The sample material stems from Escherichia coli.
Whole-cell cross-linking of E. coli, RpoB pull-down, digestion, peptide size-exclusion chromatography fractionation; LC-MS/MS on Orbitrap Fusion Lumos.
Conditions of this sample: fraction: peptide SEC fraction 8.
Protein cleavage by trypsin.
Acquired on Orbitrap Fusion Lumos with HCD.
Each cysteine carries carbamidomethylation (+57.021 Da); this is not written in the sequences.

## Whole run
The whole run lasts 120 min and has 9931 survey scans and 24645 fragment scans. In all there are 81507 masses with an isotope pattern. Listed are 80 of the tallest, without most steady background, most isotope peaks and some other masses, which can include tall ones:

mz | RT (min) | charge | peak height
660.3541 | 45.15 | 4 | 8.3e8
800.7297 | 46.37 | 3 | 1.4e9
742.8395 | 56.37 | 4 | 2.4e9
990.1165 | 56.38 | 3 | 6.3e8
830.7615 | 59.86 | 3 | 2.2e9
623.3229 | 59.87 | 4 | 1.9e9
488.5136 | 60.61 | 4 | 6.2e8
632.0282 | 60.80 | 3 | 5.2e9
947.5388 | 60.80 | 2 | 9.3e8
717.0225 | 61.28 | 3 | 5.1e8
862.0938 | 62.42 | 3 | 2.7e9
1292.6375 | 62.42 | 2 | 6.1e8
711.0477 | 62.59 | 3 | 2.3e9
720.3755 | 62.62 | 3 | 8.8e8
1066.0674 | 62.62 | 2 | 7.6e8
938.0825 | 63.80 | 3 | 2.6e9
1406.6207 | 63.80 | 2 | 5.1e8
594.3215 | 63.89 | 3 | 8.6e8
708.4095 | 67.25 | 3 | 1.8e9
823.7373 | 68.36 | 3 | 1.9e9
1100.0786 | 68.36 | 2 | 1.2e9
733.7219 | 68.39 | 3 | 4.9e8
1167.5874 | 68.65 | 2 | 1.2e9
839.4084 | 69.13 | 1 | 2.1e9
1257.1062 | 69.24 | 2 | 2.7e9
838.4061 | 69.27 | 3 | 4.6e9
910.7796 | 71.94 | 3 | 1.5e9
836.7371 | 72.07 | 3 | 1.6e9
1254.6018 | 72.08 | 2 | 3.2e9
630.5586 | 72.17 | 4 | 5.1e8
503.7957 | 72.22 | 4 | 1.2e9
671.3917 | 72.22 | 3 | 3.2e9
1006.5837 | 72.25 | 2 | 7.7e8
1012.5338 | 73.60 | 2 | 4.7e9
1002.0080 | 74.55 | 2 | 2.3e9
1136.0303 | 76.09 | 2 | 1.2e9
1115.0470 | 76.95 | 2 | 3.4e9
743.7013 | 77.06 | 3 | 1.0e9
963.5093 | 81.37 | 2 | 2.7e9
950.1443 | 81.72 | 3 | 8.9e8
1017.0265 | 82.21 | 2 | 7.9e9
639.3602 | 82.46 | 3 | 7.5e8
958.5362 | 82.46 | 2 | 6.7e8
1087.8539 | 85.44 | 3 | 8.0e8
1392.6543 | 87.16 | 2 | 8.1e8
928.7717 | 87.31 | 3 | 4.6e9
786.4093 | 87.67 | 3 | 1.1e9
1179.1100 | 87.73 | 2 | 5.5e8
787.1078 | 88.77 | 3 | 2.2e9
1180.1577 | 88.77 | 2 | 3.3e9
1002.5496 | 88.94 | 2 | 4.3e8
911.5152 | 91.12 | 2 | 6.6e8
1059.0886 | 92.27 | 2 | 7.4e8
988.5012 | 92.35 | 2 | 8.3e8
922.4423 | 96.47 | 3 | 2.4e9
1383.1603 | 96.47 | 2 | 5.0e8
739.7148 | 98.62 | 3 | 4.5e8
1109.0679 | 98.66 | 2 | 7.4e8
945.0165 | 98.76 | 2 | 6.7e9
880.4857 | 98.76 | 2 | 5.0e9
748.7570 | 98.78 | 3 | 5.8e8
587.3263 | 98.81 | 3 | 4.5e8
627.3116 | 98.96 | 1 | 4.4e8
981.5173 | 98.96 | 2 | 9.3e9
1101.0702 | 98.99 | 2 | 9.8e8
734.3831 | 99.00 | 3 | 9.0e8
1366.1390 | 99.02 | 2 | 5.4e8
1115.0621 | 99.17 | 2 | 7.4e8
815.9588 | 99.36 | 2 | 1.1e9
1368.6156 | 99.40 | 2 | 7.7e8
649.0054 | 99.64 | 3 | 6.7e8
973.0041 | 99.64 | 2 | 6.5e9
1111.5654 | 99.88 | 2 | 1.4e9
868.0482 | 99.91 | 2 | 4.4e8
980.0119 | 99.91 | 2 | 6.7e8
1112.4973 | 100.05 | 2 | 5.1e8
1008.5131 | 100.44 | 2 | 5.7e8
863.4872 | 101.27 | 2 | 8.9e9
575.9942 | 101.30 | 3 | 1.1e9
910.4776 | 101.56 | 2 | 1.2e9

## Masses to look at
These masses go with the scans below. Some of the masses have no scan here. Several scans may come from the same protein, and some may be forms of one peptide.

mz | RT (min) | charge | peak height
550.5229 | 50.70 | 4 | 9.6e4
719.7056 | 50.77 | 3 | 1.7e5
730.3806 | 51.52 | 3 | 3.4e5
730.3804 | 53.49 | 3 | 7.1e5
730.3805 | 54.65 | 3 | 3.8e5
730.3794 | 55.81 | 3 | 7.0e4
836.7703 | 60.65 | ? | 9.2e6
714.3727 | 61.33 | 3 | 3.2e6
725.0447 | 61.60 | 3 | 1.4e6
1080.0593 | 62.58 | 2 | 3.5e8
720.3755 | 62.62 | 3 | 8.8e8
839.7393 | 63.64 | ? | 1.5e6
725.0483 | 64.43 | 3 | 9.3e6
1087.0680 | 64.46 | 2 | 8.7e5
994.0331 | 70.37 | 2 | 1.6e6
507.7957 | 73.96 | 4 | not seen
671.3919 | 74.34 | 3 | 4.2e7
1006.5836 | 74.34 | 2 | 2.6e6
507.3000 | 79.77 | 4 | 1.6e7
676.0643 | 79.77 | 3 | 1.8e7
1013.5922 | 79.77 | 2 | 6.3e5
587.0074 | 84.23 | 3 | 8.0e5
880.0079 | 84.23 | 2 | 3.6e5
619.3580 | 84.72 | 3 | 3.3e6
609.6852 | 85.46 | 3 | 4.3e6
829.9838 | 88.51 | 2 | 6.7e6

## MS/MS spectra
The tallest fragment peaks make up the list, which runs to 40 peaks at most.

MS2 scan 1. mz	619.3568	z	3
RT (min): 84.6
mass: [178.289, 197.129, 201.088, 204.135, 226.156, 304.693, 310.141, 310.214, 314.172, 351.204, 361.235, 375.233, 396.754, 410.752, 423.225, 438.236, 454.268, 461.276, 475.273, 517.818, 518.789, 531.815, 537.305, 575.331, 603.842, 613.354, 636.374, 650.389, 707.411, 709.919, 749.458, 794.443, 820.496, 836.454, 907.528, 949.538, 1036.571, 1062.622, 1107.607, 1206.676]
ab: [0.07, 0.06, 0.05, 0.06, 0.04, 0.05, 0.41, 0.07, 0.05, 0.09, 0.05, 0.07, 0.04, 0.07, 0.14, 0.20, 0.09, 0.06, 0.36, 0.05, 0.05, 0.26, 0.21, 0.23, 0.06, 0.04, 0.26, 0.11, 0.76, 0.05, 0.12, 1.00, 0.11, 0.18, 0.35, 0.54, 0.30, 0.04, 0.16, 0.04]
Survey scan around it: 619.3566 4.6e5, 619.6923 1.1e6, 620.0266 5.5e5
Fragment ions: 204.14 [y2 +GK] | 351.20 [y3 +F] | 438.24 [y4 +S] | 537.31 [y5 +V] | 650.39 [y6 +I] | 707.41 [y7 +G] | 794.44 [y8 +S] | 907.53 [y9 +I] | 454.27 [y9 2+] | 1036.57 [y10 +E] | 518.79 [y10 2+] | 1107.61 [y11 +A] | 226.16 [b2 +PK] | 636.37 [b6] | 749.46 [b7 +L] | 375.23 [b7 2+] | 820.50 [b8 +A] | 410.75 [b8 2+] | 949.54 [b9 +E] | 475.27 [b9 2+] | 1062.62 [b10 +I] | 531.82 [b10 2+] | 575.33 [b11 2+ +S] | 1206.68 [b12 +G] | 603.84 [b12 2+] | 709.92 [b14 2+ +IV] | 613.35 [prec-H2O 3+] | 201.09 [int. AE] | 314.17 [int. LAE]
Proposed sequence: PKEPAILAEISGIVSFGK
Est. probability: 99%

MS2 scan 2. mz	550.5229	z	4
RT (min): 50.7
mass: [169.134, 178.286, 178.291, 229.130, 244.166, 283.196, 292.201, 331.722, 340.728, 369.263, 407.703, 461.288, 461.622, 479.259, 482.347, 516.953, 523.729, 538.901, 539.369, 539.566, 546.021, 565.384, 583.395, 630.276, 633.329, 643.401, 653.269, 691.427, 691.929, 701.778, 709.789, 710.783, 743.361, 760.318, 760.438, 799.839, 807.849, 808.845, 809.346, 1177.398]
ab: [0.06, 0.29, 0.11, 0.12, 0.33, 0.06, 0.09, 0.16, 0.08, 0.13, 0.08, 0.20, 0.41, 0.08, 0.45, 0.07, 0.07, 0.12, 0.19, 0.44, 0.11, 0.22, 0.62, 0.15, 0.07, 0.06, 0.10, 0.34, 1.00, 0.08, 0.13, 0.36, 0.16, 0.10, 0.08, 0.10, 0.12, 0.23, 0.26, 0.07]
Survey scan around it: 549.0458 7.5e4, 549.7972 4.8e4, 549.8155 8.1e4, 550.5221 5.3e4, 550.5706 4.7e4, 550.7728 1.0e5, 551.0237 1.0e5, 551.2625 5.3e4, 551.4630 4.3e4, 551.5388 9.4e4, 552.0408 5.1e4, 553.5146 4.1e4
Fragment ions: 244.17 [y2 +PK] | 633.33 [y5 +EM[Oxidation]I] | 523.73 [y8 2+ +PYE[Cation:Al]] | 653.27 [y11 2+ +GSD] | 710.78 [y12 2+ +D] | 760.32 [y13 2+ +V] | 808.85 [y14 2+ +P] | 369.26 [b3 +RLV] | 482.35 [b4 +I] | 583.40 [b5 +T] | 292.20 [b5 2+] | 340.73 [b6 2+ +P] | 701.78 [y12-H2O 2+] | 799.84 [y14-H2O 2+] | 565.38 [b5-H2O] | 283.20 [b5-H2O 2+] | 331.72 [b6-H2O 2+] | 546.02 [prec-H2O 4+] | 809.35 [y14 2+ 13C]
Proposed sequence: RLVITPVDGSDPYEEM[Oxidation]IPK, carrying an aluminium ion in place of three protons (+23.958 Da) at an undetermined site
Est. probability: 90%

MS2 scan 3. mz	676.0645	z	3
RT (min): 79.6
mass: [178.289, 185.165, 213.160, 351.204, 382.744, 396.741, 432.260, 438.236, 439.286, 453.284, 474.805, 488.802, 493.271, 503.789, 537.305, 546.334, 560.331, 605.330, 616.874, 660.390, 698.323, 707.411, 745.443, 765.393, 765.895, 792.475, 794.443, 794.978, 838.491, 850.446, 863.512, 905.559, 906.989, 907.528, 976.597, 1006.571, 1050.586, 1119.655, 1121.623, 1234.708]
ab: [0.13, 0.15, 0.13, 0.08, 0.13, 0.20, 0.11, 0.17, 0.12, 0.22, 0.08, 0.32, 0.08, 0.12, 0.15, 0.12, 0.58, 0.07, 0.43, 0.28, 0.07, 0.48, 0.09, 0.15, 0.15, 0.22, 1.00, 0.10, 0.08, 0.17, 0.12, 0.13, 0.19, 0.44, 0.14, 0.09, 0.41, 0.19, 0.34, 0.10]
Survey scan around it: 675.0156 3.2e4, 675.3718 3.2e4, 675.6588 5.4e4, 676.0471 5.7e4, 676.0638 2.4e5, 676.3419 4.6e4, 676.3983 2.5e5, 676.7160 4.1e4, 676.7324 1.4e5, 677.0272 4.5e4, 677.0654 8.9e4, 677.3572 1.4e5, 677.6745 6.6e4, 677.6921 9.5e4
Compared with scan 1, this peptide measures about 170.12 Da heavier. Shared peaks include scan 1's y3, y4, y5, y7, y8 and y9. Moved by the same mass, divided by the ion's charge: scan 1's b9 to 1119.66 (b10 here), b9 2+ to 560.33 (b10 2+ here), b10 2+ to 616.87 (b11 2+ here), b11 2+ to 660.39 (b12 2+ here), b14 2+ to 794.98 (b15 2+ here).
Fragment ions: 351.20 [y3 +FGK] | 438.24 [y4 +S] | 537.31 [y5 +V] | 707.41 [y7 +GI] | 794.44 [y8 +S] | 907.53 [y9 +I] | 1050.59 [y10 +E[Methyl]] | 1121.62 [y11 +A] | 1234.71 [y12 +L] | 792.48 [b7] | 396.74 [b7 2+] | 905.56 [b8 +L] | 453.28 [b8 2+] | 976.60 [b9 +A] | 488.80 [b9 2+] | 1119.66 [b10 +E[Methyl]] | 560.33 [b10 2+] | 616.87 [b11 2+ +I] | 660.39 [b12 2+ +S] | 745.44 [b14 2+ +GI] | 794.98 [b15 2+ +V] | 838.49 [b16 2+ +S] | 185.17 [int. IV-CO] | 213.16 [int. IV]
Proposed sequence: RPKEPAILAE[Methyl]ISGIVSFGK
Est. probability: 90%

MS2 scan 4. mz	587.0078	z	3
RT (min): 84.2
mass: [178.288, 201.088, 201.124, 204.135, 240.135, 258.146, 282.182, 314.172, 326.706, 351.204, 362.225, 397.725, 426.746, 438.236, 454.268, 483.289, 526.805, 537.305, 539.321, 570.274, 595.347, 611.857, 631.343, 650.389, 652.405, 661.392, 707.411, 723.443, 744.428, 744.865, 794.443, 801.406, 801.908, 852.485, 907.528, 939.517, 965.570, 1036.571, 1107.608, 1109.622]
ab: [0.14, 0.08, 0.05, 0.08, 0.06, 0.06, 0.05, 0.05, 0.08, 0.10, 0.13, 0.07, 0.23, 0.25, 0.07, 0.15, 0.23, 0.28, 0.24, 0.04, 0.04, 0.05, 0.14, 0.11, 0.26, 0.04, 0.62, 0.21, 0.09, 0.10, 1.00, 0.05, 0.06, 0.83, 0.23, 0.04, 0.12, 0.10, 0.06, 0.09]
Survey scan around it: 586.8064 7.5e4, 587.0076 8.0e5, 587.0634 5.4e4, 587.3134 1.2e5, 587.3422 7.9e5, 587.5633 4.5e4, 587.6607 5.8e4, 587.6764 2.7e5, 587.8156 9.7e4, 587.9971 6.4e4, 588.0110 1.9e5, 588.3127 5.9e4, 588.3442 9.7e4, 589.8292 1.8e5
Relative to scan 1, this peptide measures about 97.05 Da lighter. The peaks in common include scan 1's y5, y6, y7, y8, y9, y9 2+, y10 and y11. Shifted by that mass, divided by the ion's charge: that scan's b6 to 539.32 (b5 here), b7 to 652.41 (b6 here), b7 2+ to 326.71 (b6 2+ here), b8 to 723.44 (b7 here), b8 2+ to 362.23 (b7 2+ here).
Fragment ions: 204.14 [y2 +GK] | 351.20 [y3 +F] | 438.24 [y4 +S] | 537.31 [y5 +V] | 650.39 [y6 +I] | 707.41 [y7 +G] | 794.44 [y8 +S] | 397.73 [y8 2+] | 907.53 [y9 +I] | 454.27 [y9 2+] | 1036.57 [y10 +E] | 1107.61 [y11 +A] | 258.15 [b2 +KE] | 539.32 [b5 +PAI] | 652.41 [b6 +L] | 326.71 [b6 2+] | 723.44 [b7 +A] | 362.23 [b7 2+] | 852.49 [b8 +E] | 426.75 [b8 2+] | 965.57 [b9 +I] | 483.29 [b9 2+] | 526.81 [b10 2+ +S] | 1109.62 [b11 +G] | 611.86 [b12 2+ +I] | 661.39 [b13 2+ +V] | 240.14 [b2-H2O] | 201.09 [int. AE] | 201.12 [int. IS] | 282.18 [int. PAI] | 314.17 [int. LAE] | 595.35 [int. PAILAE]
Proposed sequence: KEPAILAEISGIVSFGK
Est. probability: 99%

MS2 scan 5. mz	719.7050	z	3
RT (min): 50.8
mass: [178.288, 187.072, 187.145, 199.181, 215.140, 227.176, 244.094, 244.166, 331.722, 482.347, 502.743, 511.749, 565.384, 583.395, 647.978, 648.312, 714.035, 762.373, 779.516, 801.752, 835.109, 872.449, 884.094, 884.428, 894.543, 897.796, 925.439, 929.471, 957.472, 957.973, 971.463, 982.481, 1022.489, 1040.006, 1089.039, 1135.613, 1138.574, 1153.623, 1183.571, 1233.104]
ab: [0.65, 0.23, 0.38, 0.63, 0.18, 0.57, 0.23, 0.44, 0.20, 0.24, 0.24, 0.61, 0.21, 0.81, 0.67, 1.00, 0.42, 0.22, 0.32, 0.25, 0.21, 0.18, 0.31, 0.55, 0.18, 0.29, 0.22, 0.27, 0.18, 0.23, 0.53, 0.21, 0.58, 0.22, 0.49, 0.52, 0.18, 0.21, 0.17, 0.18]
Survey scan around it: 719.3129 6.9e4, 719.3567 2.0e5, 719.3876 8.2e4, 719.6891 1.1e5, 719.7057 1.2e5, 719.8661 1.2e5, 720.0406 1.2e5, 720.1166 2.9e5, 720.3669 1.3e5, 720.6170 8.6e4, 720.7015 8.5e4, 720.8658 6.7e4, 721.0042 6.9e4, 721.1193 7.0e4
Fragment ions: 244.17 [y2 +PK] | 762.37 [y6] | 925.44 [y7 +Y] | 1022.49 [y8 +P] | 511.75 [y8 2+] | 482.35 [b4] | 583.40 [b5 +T] | 779.52 [b7 +PV] | 894.54 [b8 +D] | 1135.61 [b11 +GSD[Dehydrated]] | 957.47 [b17 2+] | 502.74 [y8-H2O 2+] | 565.38 [b5-H2O] | 331.72 [b6-H2O 2+] | 714.04 [prec-NH3 3+] | 957.97 [b17 2+ 13C]
Proposed sequence: RLVITPVDGSD[Dehydrated]PYEEM[Oxidation]IPK
Est. probability: 20%
Competing matches: RLVITPVDGS[Dehydrated]DPYEEM[Oxidation]IPK (20%)

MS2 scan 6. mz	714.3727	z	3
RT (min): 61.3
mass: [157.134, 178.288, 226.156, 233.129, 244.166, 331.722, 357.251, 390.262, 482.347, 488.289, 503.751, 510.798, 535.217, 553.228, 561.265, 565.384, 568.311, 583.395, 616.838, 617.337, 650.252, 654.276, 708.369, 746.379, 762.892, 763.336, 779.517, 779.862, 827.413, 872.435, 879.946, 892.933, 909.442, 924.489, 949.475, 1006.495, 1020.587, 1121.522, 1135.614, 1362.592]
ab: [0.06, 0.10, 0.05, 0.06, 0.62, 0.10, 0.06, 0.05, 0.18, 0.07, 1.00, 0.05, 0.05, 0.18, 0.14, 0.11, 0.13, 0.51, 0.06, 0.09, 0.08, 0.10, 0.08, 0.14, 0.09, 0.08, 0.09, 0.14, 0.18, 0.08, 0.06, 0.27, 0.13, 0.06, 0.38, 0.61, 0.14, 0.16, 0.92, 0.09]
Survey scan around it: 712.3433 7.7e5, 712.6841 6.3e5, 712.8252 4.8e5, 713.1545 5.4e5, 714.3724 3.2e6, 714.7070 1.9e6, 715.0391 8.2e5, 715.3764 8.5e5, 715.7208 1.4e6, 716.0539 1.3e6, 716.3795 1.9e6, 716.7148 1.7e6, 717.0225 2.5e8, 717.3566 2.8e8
Fragment ions: 244.17 [y2 +PK] | 357.25 [y3 +I] | 488.29 [y4 +M] | 617.34 [y5 +E] | 746.38 [y6 +E] | 909.44 [y7 +Y] | 1006.50 [y8 +P] | 503.75 [y8 2+] | 1121.52 [y9 +D] | 561.27 [y9 2+] | 1362.59 [y12 +D[Dehydrated]GS] | 779.86 [y14 2+ +PV] | 482.35 [b4] | 583.40 [b5 +T] | 779.52 [b7 +PV] | 390.26 [b7 2+] | 1020.59 [b10 +D[Dehydrated]GS] | 510.80 [b10 2+] | 1135.61 [b11 +D] | 568.31 [b11 2+] | 616.84 [b12 2+ +P] | 762.89 [b14 2+ +YE] | 827.41 [b15 2+ +E] | 892.93 [b16 2+ +M] | 949.48 [b17 2+ +I] | 226.16 [y2-H2O] | 565.38 [b5-H2O] | 331.72 [b6-H2O 2+] | 708.37 [prec-H2O 3+] | 553.23 [int. PVD[Dehydrated]GSD] | 650.25 [int. PYEEM] | 763.34 [int. PYEEMI]
Proposed sequence: RLVITPVD[Dehydrated]GSDPYEEMIPK
Est. probability: 45%
Competing matches: RLVITPVDGS[Dehydrated]DPYEEMIPK (45%)

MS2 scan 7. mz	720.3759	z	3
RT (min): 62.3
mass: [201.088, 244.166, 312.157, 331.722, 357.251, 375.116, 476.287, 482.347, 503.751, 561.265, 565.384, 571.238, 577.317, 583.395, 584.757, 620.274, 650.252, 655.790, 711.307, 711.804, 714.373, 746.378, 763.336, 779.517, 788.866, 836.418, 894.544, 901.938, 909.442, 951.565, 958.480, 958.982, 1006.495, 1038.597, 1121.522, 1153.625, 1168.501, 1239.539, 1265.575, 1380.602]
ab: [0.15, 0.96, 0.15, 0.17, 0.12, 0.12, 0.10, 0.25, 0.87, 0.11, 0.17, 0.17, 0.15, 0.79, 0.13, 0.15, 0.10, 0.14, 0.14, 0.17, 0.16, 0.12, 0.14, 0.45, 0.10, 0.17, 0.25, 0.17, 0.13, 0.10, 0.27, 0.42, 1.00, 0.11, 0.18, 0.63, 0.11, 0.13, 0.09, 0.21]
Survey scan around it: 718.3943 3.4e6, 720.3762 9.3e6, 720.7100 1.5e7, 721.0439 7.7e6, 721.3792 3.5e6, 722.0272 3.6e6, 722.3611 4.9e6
Against scan 2, the neutral mass is about 39.96 Da lighter. Shared peaks include that scan's b4, b5 and y2. Moved by the same mass, divided by the ion's charge: that scan's y8 2+ to 503.75, y14 2+ to 788.87.
Fragment ions: 244.17 [y2 +PK] | 357.25 [y3 +I] | 746.38 [y6 +EEM] | 909.44 [y7 +Y] | 1006.50 [y8 +P] | 503.75 [y8 2+] | 1121.52 [y9 +D] | 561.27 [y9 2+] | 1265.58 [y11 +GS] | 1380.60 [y12 +D] | 788.87 [y14 2+ +PV] | 482.35 [b4] | 583.40 [b5 +T] | 779.52 [b7 +PV] | 894.54 [b8 +D] | 951.57 [b9 +G] | 476.29 [b9 2+] | 1038.60 [b10 +S] | 1153.63 [b11 +D] | 577.32 [b11 2+] | 836.42 [b15 2+] | 901.94 [b16 2+ +M] | 958.48 [b17 2+ +I] | 565.38 [b5-H2O] | 331.72 [b6-H2O 2+] | 714.37 [prec-H2O 3+] | 312.16 [int. PVD] | 375.12 [int. DGSD] | 571.24 [int. PVDGSD] | 650.25 [int. PYEEM] | 763.34 [int. PYEEMI] | 958.98 [b17 2+ 13C]
Proposed sequence: RLVITPVDGSDPYEEMIPK
Est. probability: 99%

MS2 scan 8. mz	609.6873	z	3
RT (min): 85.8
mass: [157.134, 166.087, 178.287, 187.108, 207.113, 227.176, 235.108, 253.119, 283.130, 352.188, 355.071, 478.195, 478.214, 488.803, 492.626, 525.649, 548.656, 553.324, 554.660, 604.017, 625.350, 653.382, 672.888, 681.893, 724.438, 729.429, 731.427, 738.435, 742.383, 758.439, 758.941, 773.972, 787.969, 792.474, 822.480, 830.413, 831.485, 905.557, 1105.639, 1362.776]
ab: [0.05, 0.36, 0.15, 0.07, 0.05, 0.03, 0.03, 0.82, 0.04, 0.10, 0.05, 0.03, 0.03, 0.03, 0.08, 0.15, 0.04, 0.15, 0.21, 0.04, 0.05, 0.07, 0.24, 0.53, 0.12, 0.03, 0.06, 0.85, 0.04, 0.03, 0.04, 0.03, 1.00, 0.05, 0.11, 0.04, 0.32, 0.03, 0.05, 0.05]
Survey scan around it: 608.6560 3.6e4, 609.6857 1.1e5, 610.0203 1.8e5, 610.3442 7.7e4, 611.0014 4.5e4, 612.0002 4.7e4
Compared with scan 3, this peptide measures about 199.13 Da lighter. Recurring here: that scan's b7, b8 and b9 2+.
Fragment ions: 166.09 [y1 +F] | 253.12 [y2 +S] | 352.19 [y3 +V] | 792.47 [b7] | 905.56 [b8 +L] | 488.80 [b9 2+ +A] | 1105.64 [b10 +E] | 553.32 [b10 2+] | 653.38 [b12 2+ +IS] | 1362.78 [b13 +G] | 681.89 [b13 2+] | 738.44 [b14 2+ +I] | 787.97 [b15 2+ +V] | 831.49 [b16 2+ +S] | 235.11 [y2-H2O] | 672.89 [b13-H2O 2+] | 729.43 [b14-H2O 2+] | 822.48 [b16-H2O 2+] | 187.11 [int. VS] | 227.18 [int. IL]
Proposed sequence: RPKEPAILAEISGIVSF
Est. probability: 99%

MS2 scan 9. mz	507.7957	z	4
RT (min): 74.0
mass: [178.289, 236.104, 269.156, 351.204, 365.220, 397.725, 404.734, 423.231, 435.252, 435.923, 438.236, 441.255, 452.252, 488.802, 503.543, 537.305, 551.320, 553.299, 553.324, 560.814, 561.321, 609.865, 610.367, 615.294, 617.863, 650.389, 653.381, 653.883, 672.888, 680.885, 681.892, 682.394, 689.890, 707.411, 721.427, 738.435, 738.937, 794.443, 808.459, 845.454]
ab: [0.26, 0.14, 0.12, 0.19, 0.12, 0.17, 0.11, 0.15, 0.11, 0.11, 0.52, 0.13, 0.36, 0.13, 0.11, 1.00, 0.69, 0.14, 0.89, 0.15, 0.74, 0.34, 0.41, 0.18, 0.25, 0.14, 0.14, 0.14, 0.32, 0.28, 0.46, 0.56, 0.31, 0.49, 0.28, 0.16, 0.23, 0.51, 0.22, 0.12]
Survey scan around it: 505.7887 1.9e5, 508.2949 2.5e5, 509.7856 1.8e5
Fragment ions: 351.20 [y3 +FGK] | 438.24 [y4 +S] | 537.31 [y5 +V] | 269.16 [y5 2+] | 650.39 [y6 +I] | 707.41 [y7 +G] | 794.44 [y8 +S] | 397.73 [y8 2+] | 561.32 [b10 2+] | 617.86 [b11 2+ +I] | 441.26 [b12 3+ +S] | 689.89 [b13 2+ +G] | 680.89 [b13-H2O 2+]
Proposed sequence: RPKEP[Oxidation]AILAEISGIVSFGK
Est. probability: 20%
Competing matches: RP[Oxidation]KEPAILAEISGIVSFGK (20%)

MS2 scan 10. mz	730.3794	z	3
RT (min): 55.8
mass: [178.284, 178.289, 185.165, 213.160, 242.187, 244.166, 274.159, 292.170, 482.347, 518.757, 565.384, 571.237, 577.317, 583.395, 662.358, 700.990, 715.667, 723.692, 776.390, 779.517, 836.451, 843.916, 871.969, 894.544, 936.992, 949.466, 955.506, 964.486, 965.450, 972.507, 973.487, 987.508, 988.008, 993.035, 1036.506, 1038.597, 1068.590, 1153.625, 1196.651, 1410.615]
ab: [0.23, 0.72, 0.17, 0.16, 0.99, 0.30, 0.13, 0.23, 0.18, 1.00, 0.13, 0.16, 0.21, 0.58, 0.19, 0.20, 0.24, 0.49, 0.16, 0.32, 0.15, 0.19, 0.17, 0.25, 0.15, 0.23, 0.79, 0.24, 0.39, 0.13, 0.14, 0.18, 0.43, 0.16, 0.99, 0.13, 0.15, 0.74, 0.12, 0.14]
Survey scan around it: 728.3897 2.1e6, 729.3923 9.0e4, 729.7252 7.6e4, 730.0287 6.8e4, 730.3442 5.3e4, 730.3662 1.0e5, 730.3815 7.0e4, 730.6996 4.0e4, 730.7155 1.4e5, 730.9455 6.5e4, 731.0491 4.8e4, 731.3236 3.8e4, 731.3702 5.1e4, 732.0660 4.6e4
Fragment ions: 244.17 [y2 +PK] | 776.39 [y6] | 1036.51 [y8 +PY] | 518.76 [y8 2+] | 1410.62 [y12] | 482.35 [b4] | 583.40 [b5 +T] | 779.52 [b7 +PV] | 894.54 [b8 +D] | 1038.60 [b10 +GS] | 1153.63 [b11 +D] | 577.32 [b11 2+] | 973.49 [b17 2+] | 972.51 [y8-CH4SO] | 565.38 [b5-H2O] | 964.49 [b17-H2O 2+] | 185.17 [int. LV-CO] | 213.16 [int. LV] | 571.24 [int. PVDGSD]
Proposed sequence: RLVITPVDGSDPYEE[Methyl]M[Oxidation]IPK
Est. probability: 20%
Competing matches: RLVITPVDGSDPYE[Methyl]EM[Oxidation]IPK (20%)

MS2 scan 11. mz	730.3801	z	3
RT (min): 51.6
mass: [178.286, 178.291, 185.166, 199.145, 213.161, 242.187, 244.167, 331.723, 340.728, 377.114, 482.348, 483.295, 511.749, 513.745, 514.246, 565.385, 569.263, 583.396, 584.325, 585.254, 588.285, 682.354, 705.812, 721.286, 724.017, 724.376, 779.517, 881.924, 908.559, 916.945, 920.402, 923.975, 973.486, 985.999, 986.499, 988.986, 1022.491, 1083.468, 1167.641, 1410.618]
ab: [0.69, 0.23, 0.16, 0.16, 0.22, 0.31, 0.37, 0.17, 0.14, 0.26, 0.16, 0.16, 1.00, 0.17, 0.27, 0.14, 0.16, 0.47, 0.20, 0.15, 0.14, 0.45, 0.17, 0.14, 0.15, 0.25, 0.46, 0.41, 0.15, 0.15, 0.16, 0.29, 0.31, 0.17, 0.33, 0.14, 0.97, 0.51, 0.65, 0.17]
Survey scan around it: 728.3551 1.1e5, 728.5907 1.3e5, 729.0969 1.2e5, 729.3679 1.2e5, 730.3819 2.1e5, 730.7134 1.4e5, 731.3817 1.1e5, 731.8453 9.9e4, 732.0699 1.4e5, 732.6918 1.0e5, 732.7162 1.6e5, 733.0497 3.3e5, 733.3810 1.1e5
Fragment ions: none made
Proposed sequence: not identified

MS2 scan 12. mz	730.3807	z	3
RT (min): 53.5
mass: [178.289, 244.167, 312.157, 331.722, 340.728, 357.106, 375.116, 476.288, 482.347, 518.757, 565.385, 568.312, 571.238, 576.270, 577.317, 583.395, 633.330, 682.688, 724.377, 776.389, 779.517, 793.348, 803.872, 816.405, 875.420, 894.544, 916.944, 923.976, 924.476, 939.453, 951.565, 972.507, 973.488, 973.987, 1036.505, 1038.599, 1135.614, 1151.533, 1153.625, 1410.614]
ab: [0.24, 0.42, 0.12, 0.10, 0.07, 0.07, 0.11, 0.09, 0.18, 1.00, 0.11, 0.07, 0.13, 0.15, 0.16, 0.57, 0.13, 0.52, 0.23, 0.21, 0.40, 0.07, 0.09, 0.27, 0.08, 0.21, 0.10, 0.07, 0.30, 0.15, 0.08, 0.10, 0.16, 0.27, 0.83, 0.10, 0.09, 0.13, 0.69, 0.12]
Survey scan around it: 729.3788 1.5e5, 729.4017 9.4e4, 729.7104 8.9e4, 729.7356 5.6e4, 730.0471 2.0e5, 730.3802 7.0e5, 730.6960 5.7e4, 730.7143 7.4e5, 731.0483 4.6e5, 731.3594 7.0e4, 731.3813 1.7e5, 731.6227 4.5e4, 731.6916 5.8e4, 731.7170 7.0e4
Relative to scan 2, the neutral mass is about 9.94 Da lighter. Shared peaks include scan 2's b4, b5, b6 2+, y2 and y5. Moved by the same mass, divided by the ion's charge: that scan's y8 2+ to 518.76, y14 2+ to 803.87.
Fragment ions: 244.17 [y2 +PK] | 633.33 [y5 +EM[Oxidation]I] | 776.39 [y6 +E[Methyl]] | 939.45 [y7 +Y] | 1036.51 [y8 +P] | 518.76 [y8 2+] | 1151.53 [y9 +D] | 576.27 [y9 2+] | 1410.61 [y12 +DGS] | 803.87 [y14 2+ +PV] | 482.35 [b4] | 583.40 [b5 +T] | 340.73 [b6 2+ +P] | 779.52 [b7 +V] | 894.54 [b8 +D] | 951.57 [b9 +G] | 476.29 [b9 2+] | 1038.60 [b10 +S] | 1153.63 [b11 +D] | 577.32 [b11 2+] | 916.94 [b16 2+] | 973.49 [b17 2+ +I] | 972.51 [y8-CH4SO] | 565.39 [b5-H2O] | 331.72 [b6-H2O 2+] | 1135.61 [b11-H2O] | 568.31 [b11-H2O 2+] | 724.38 [prec-H2O 3+] | 312.16 [int. PVD] | 375.12 [int. DGSD] | 571.24 [int. PVDGSD] | 793.35 [int. PYE[Methyl]EM[Oxidation]I] | 973.99 [b17 2+ 13C]
Proposed sequence: RLVITPVDGSDPYE[Methyl]EM[Oxidation]IPK
Est. probability: 85%

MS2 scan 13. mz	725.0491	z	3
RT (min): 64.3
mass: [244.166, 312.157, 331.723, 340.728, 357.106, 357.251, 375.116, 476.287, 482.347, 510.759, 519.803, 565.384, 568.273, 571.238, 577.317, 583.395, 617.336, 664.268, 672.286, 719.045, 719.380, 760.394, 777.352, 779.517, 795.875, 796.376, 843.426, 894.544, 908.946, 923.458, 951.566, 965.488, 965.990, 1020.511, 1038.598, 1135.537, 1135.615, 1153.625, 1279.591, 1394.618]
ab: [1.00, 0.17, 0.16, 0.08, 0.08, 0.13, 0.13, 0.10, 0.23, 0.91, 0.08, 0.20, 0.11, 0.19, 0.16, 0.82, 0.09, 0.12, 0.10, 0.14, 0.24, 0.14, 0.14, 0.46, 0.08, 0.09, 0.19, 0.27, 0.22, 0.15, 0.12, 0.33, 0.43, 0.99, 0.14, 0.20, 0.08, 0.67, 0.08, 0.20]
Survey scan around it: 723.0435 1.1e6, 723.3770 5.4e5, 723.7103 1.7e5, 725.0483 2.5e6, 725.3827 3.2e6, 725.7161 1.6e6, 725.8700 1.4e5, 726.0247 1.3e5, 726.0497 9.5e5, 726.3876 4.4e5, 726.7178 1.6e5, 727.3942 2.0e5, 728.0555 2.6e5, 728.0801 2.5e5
Compared with scan 7, this peptide measures about 14.02 Da heavier. The peaks in common include that scan's b8, b9, b9 2+, b10, b11, b11 2+, y2 and y3. Moved by the same mass, divided by the ion's charge: scan 7's b15 2+ to 843.43, b16 2+ to 908.95, b17 2+ to 965.49, y6 to 760.39, y7 to 923.46.
Fragment ions: 244.17 [y2 +PK] | 357.25 [y3 +I] | 617.34 [y5 +EM] | 760.39 [y6 +E[Methyl]] | 923.46 [y7 +Y] | 1020.51 [y8 +P] | 510.76 [y8 2+] | 1135.54 [y9 +D] | 568.27 [y9 2+] | 1279.59 [y11 +GS] | 1394.62 [y12 +D] | 795.88 [y14 2+ +PV] | 482.35 [b4] | 583.40 [b5 +T] | 340.73 [b6 2+ +P] | 779.52 [b7 +V] | 894.54 [b8 +D] | 951.57 [b9 +G] | 476.29 [b9 2+] | 1038.60 [b10 +S] | 519.80 [b10 2+] | 1153.63 [b11 +D] | 577.32 [b11 2+] | 843.43 [b15 2+] | 908.95 [b16 2+ +M] | 965.49 [b17 2+ +I] | 565.38 [b5-H2O] | 331.72 [b6-H2O 2+] | 1135.62 [b11-H2O] | 719.05 [prec-H2O 3+] | 719.38 [prec-NH3 3+] | 312.16 [int. PVD] | 375.12 [int. DGSD] | 571.24 [int. PVDGSD] | 664.27 [int. PYE[Methyl]EM] | 777.35 [int. PYE[Methyl]EMI] | 796.38 [y14 2+ 13C] | 965.99 [b17 2+ 13C]
Proposed sequence: RLVITPVDGSDPYE[Methyl]EMIPK
Est. probability: 85%

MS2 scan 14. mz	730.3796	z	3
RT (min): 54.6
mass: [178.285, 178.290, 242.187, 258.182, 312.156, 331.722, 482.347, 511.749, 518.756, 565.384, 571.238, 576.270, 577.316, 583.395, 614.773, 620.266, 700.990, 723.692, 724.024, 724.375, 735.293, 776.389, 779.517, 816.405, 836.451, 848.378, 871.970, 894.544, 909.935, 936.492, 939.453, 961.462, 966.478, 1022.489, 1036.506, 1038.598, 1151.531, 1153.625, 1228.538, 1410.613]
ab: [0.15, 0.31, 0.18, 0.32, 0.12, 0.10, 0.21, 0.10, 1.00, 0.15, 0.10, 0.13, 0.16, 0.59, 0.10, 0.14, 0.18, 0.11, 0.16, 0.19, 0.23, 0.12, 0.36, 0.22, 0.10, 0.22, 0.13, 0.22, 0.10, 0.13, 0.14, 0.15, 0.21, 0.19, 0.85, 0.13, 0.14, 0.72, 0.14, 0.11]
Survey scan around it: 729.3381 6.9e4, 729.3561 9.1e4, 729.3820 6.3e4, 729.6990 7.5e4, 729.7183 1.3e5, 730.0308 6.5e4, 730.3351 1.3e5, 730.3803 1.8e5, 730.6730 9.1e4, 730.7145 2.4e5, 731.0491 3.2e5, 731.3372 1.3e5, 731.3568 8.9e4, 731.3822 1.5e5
Fragment ions: none made
Proposed sequence: no confident match

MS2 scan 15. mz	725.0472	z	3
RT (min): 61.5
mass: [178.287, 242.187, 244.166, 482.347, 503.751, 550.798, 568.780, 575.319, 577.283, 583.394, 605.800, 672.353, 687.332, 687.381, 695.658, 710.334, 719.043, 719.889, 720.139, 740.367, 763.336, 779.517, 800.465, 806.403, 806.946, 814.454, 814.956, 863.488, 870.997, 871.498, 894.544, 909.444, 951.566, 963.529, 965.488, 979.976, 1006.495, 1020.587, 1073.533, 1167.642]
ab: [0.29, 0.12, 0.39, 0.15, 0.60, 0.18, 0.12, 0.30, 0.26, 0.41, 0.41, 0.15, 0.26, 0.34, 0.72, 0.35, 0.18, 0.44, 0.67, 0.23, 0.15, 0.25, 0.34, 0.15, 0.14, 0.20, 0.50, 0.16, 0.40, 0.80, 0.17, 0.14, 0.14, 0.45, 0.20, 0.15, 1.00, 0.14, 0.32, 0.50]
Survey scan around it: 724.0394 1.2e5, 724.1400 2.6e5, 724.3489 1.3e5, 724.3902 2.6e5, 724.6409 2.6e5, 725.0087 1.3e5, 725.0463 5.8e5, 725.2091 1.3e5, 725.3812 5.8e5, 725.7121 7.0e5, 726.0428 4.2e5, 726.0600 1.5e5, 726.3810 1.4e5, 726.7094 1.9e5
Fragment ions: none made
Proposed sequence: no reliable match

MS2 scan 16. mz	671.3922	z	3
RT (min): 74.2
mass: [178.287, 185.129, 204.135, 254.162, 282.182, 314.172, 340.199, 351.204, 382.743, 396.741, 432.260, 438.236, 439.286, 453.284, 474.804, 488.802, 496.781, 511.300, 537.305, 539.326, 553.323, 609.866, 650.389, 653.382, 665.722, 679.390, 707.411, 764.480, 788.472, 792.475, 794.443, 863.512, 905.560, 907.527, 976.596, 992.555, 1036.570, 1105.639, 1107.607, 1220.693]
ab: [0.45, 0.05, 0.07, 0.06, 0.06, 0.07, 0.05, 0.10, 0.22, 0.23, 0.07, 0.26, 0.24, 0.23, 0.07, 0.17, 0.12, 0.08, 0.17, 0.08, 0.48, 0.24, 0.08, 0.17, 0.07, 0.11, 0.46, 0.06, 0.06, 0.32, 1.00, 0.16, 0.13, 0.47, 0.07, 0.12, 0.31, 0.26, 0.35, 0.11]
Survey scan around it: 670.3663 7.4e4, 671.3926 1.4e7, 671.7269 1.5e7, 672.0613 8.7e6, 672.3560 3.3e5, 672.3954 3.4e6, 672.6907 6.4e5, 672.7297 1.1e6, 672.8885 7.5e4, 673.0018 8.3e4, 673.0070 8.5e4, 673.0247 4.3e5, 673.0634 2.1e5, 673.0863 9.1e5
Relative to scan 3, the neutral mass is about 14.02 Da lighter. Shared peaks include scan 3's b9, b9 2+, y3, y4, y5, y7, y8 and y9. Moved by the same mass, divided by the ion's charge: scan 3's b10 to 1105.64, b10 2+ to 553.32, b11 2+ to 609.87, b12 2+ to 653.38, y10 to 1036.57.
Fragment ions: 204.14 [y2 +GK] | 351.20 [y3 +F] | 438.24 [y4 +S] | 537.31 [y5 +V] | 650.39 [y6 +I] | 707.41 [y7 +G] | 794.44 [y8 +S] | 907.53 [y9 +I] | 1036.57 [y10 +E] | 1107.61 [y11 +A] | 1220.69 [y12 +L] | 254.16 [b2 +RP] | 511.30 [b4 +KE] | 679.39 [b6 +PA] | 340.20 [b6 2+] | 792.48 [b7 +I] | 396.74 [b7 2+] | 905.56 [b8 +L] | 453.28 [b8 2+] | 976.60 [b9 +A] | 488.80 [b9 2+] | 1105.64 [b10 +E] | 553.32 [b10 2+] | 609.87 [b11 2+ +I] | 653.38 [b12 2+ +S] | 764.48 [a7] | 665.72 [prec-NH3 3+] | 185.13 [int. AI] | 282.18 [int. PAI] | 314.17 [int. LAE]
Proposed sequence: RPKEPAILAEISGIVSFGK
Est. probability: 99%

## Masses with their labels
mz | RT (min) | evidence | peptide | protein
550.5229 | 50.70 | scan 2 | RLVITPVDGSDPYEEM[Oxidation]IPK and an aluminium ion in place of three protons (+23.958 Da), position not fixed by the fragments | rpoC
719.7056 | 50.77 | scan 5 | RLVITPVDGSD[Dehydrated]PYEEM[Oxidation]IPK (only a guess) | rpoC, if the peptide is right
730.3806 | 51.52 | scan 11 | unknown | -
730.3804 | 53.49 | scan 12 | RLVITPVDGSDPYE[Methyl]EM[Oxidation]IPK | rpoC
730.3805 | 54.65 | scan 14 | unknown | -
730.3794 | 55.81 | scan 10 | RLVITPVDGSDPYEE[Methyl]M[Oxidation]IPK (only a guess) | rpoC, if the peptide is right
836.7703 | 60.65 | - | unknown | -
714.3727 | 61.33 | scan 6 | RLVITPVD[Dehydrated]GSDPYEEMIPK (site uncertain) | rpoC
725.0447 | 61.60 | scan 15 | unknown | -
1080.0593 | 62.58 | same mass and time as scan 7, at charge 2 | RLVITPVDGSDPYEEMIPK | rpoC
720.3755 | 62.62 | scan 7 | RLVITPVDGSDPYEEMIPK | rpoC
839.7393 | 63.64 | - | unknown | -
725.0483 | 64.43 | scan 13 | RLVITPVDGSDPYE[Methyl]EMIPK | rpoC
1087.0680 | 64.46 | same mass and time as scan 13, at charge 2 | RLVITPVDGSDPYE[Methyl]EMIPK | rpoC
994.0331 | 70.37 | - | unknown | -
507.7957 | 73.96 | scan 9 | RPKEP[Oxidation]AILAEISGIVSFGK (only a guess) | rpoC, if the peptide is right
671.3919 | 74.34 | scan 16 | RPKEPAILAEISGIVSFGK | rpoC
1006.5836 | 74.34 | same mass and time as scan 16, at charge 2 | RPKEPAILAEISGIVSFGK | rpoC
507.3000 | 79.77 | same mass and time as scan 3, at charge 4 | RPKEPAILAE[Methyl]ISGIVSFGK | rpoC
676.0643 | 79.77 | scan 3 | RPKEPAILAE[Methyl]ISGIVSFGK | rpoC
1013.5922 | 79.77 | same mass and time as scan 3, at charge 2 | RPKEPAILAE[Methyl]ISGIVSFGK | rpoC
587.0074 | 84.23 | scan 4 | KEPAILAEISGIVSFGK | rpoC
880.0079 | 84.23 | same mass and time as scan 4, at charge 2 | KEPAILAEISGIVSFGK | rpoC
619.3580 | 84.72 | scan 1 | PKEPAILAEISGIVSFGK | rpoC
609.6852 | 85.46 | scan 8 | RPKEPAILAEISGIVSF | rpoC
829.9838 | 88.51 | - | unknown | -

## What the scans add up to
- Scans 1, 2, 3, 4, 6, 7, 8, 12, 13 and 16: 5 peptides of DNA-directed RNA polymerase subunit beta' (rpoC, P0A8T8). These scans cover residues 1149-1167 and 1174-1192 of its 1407 residues. Scans 5, 9 and 10 may belong here too.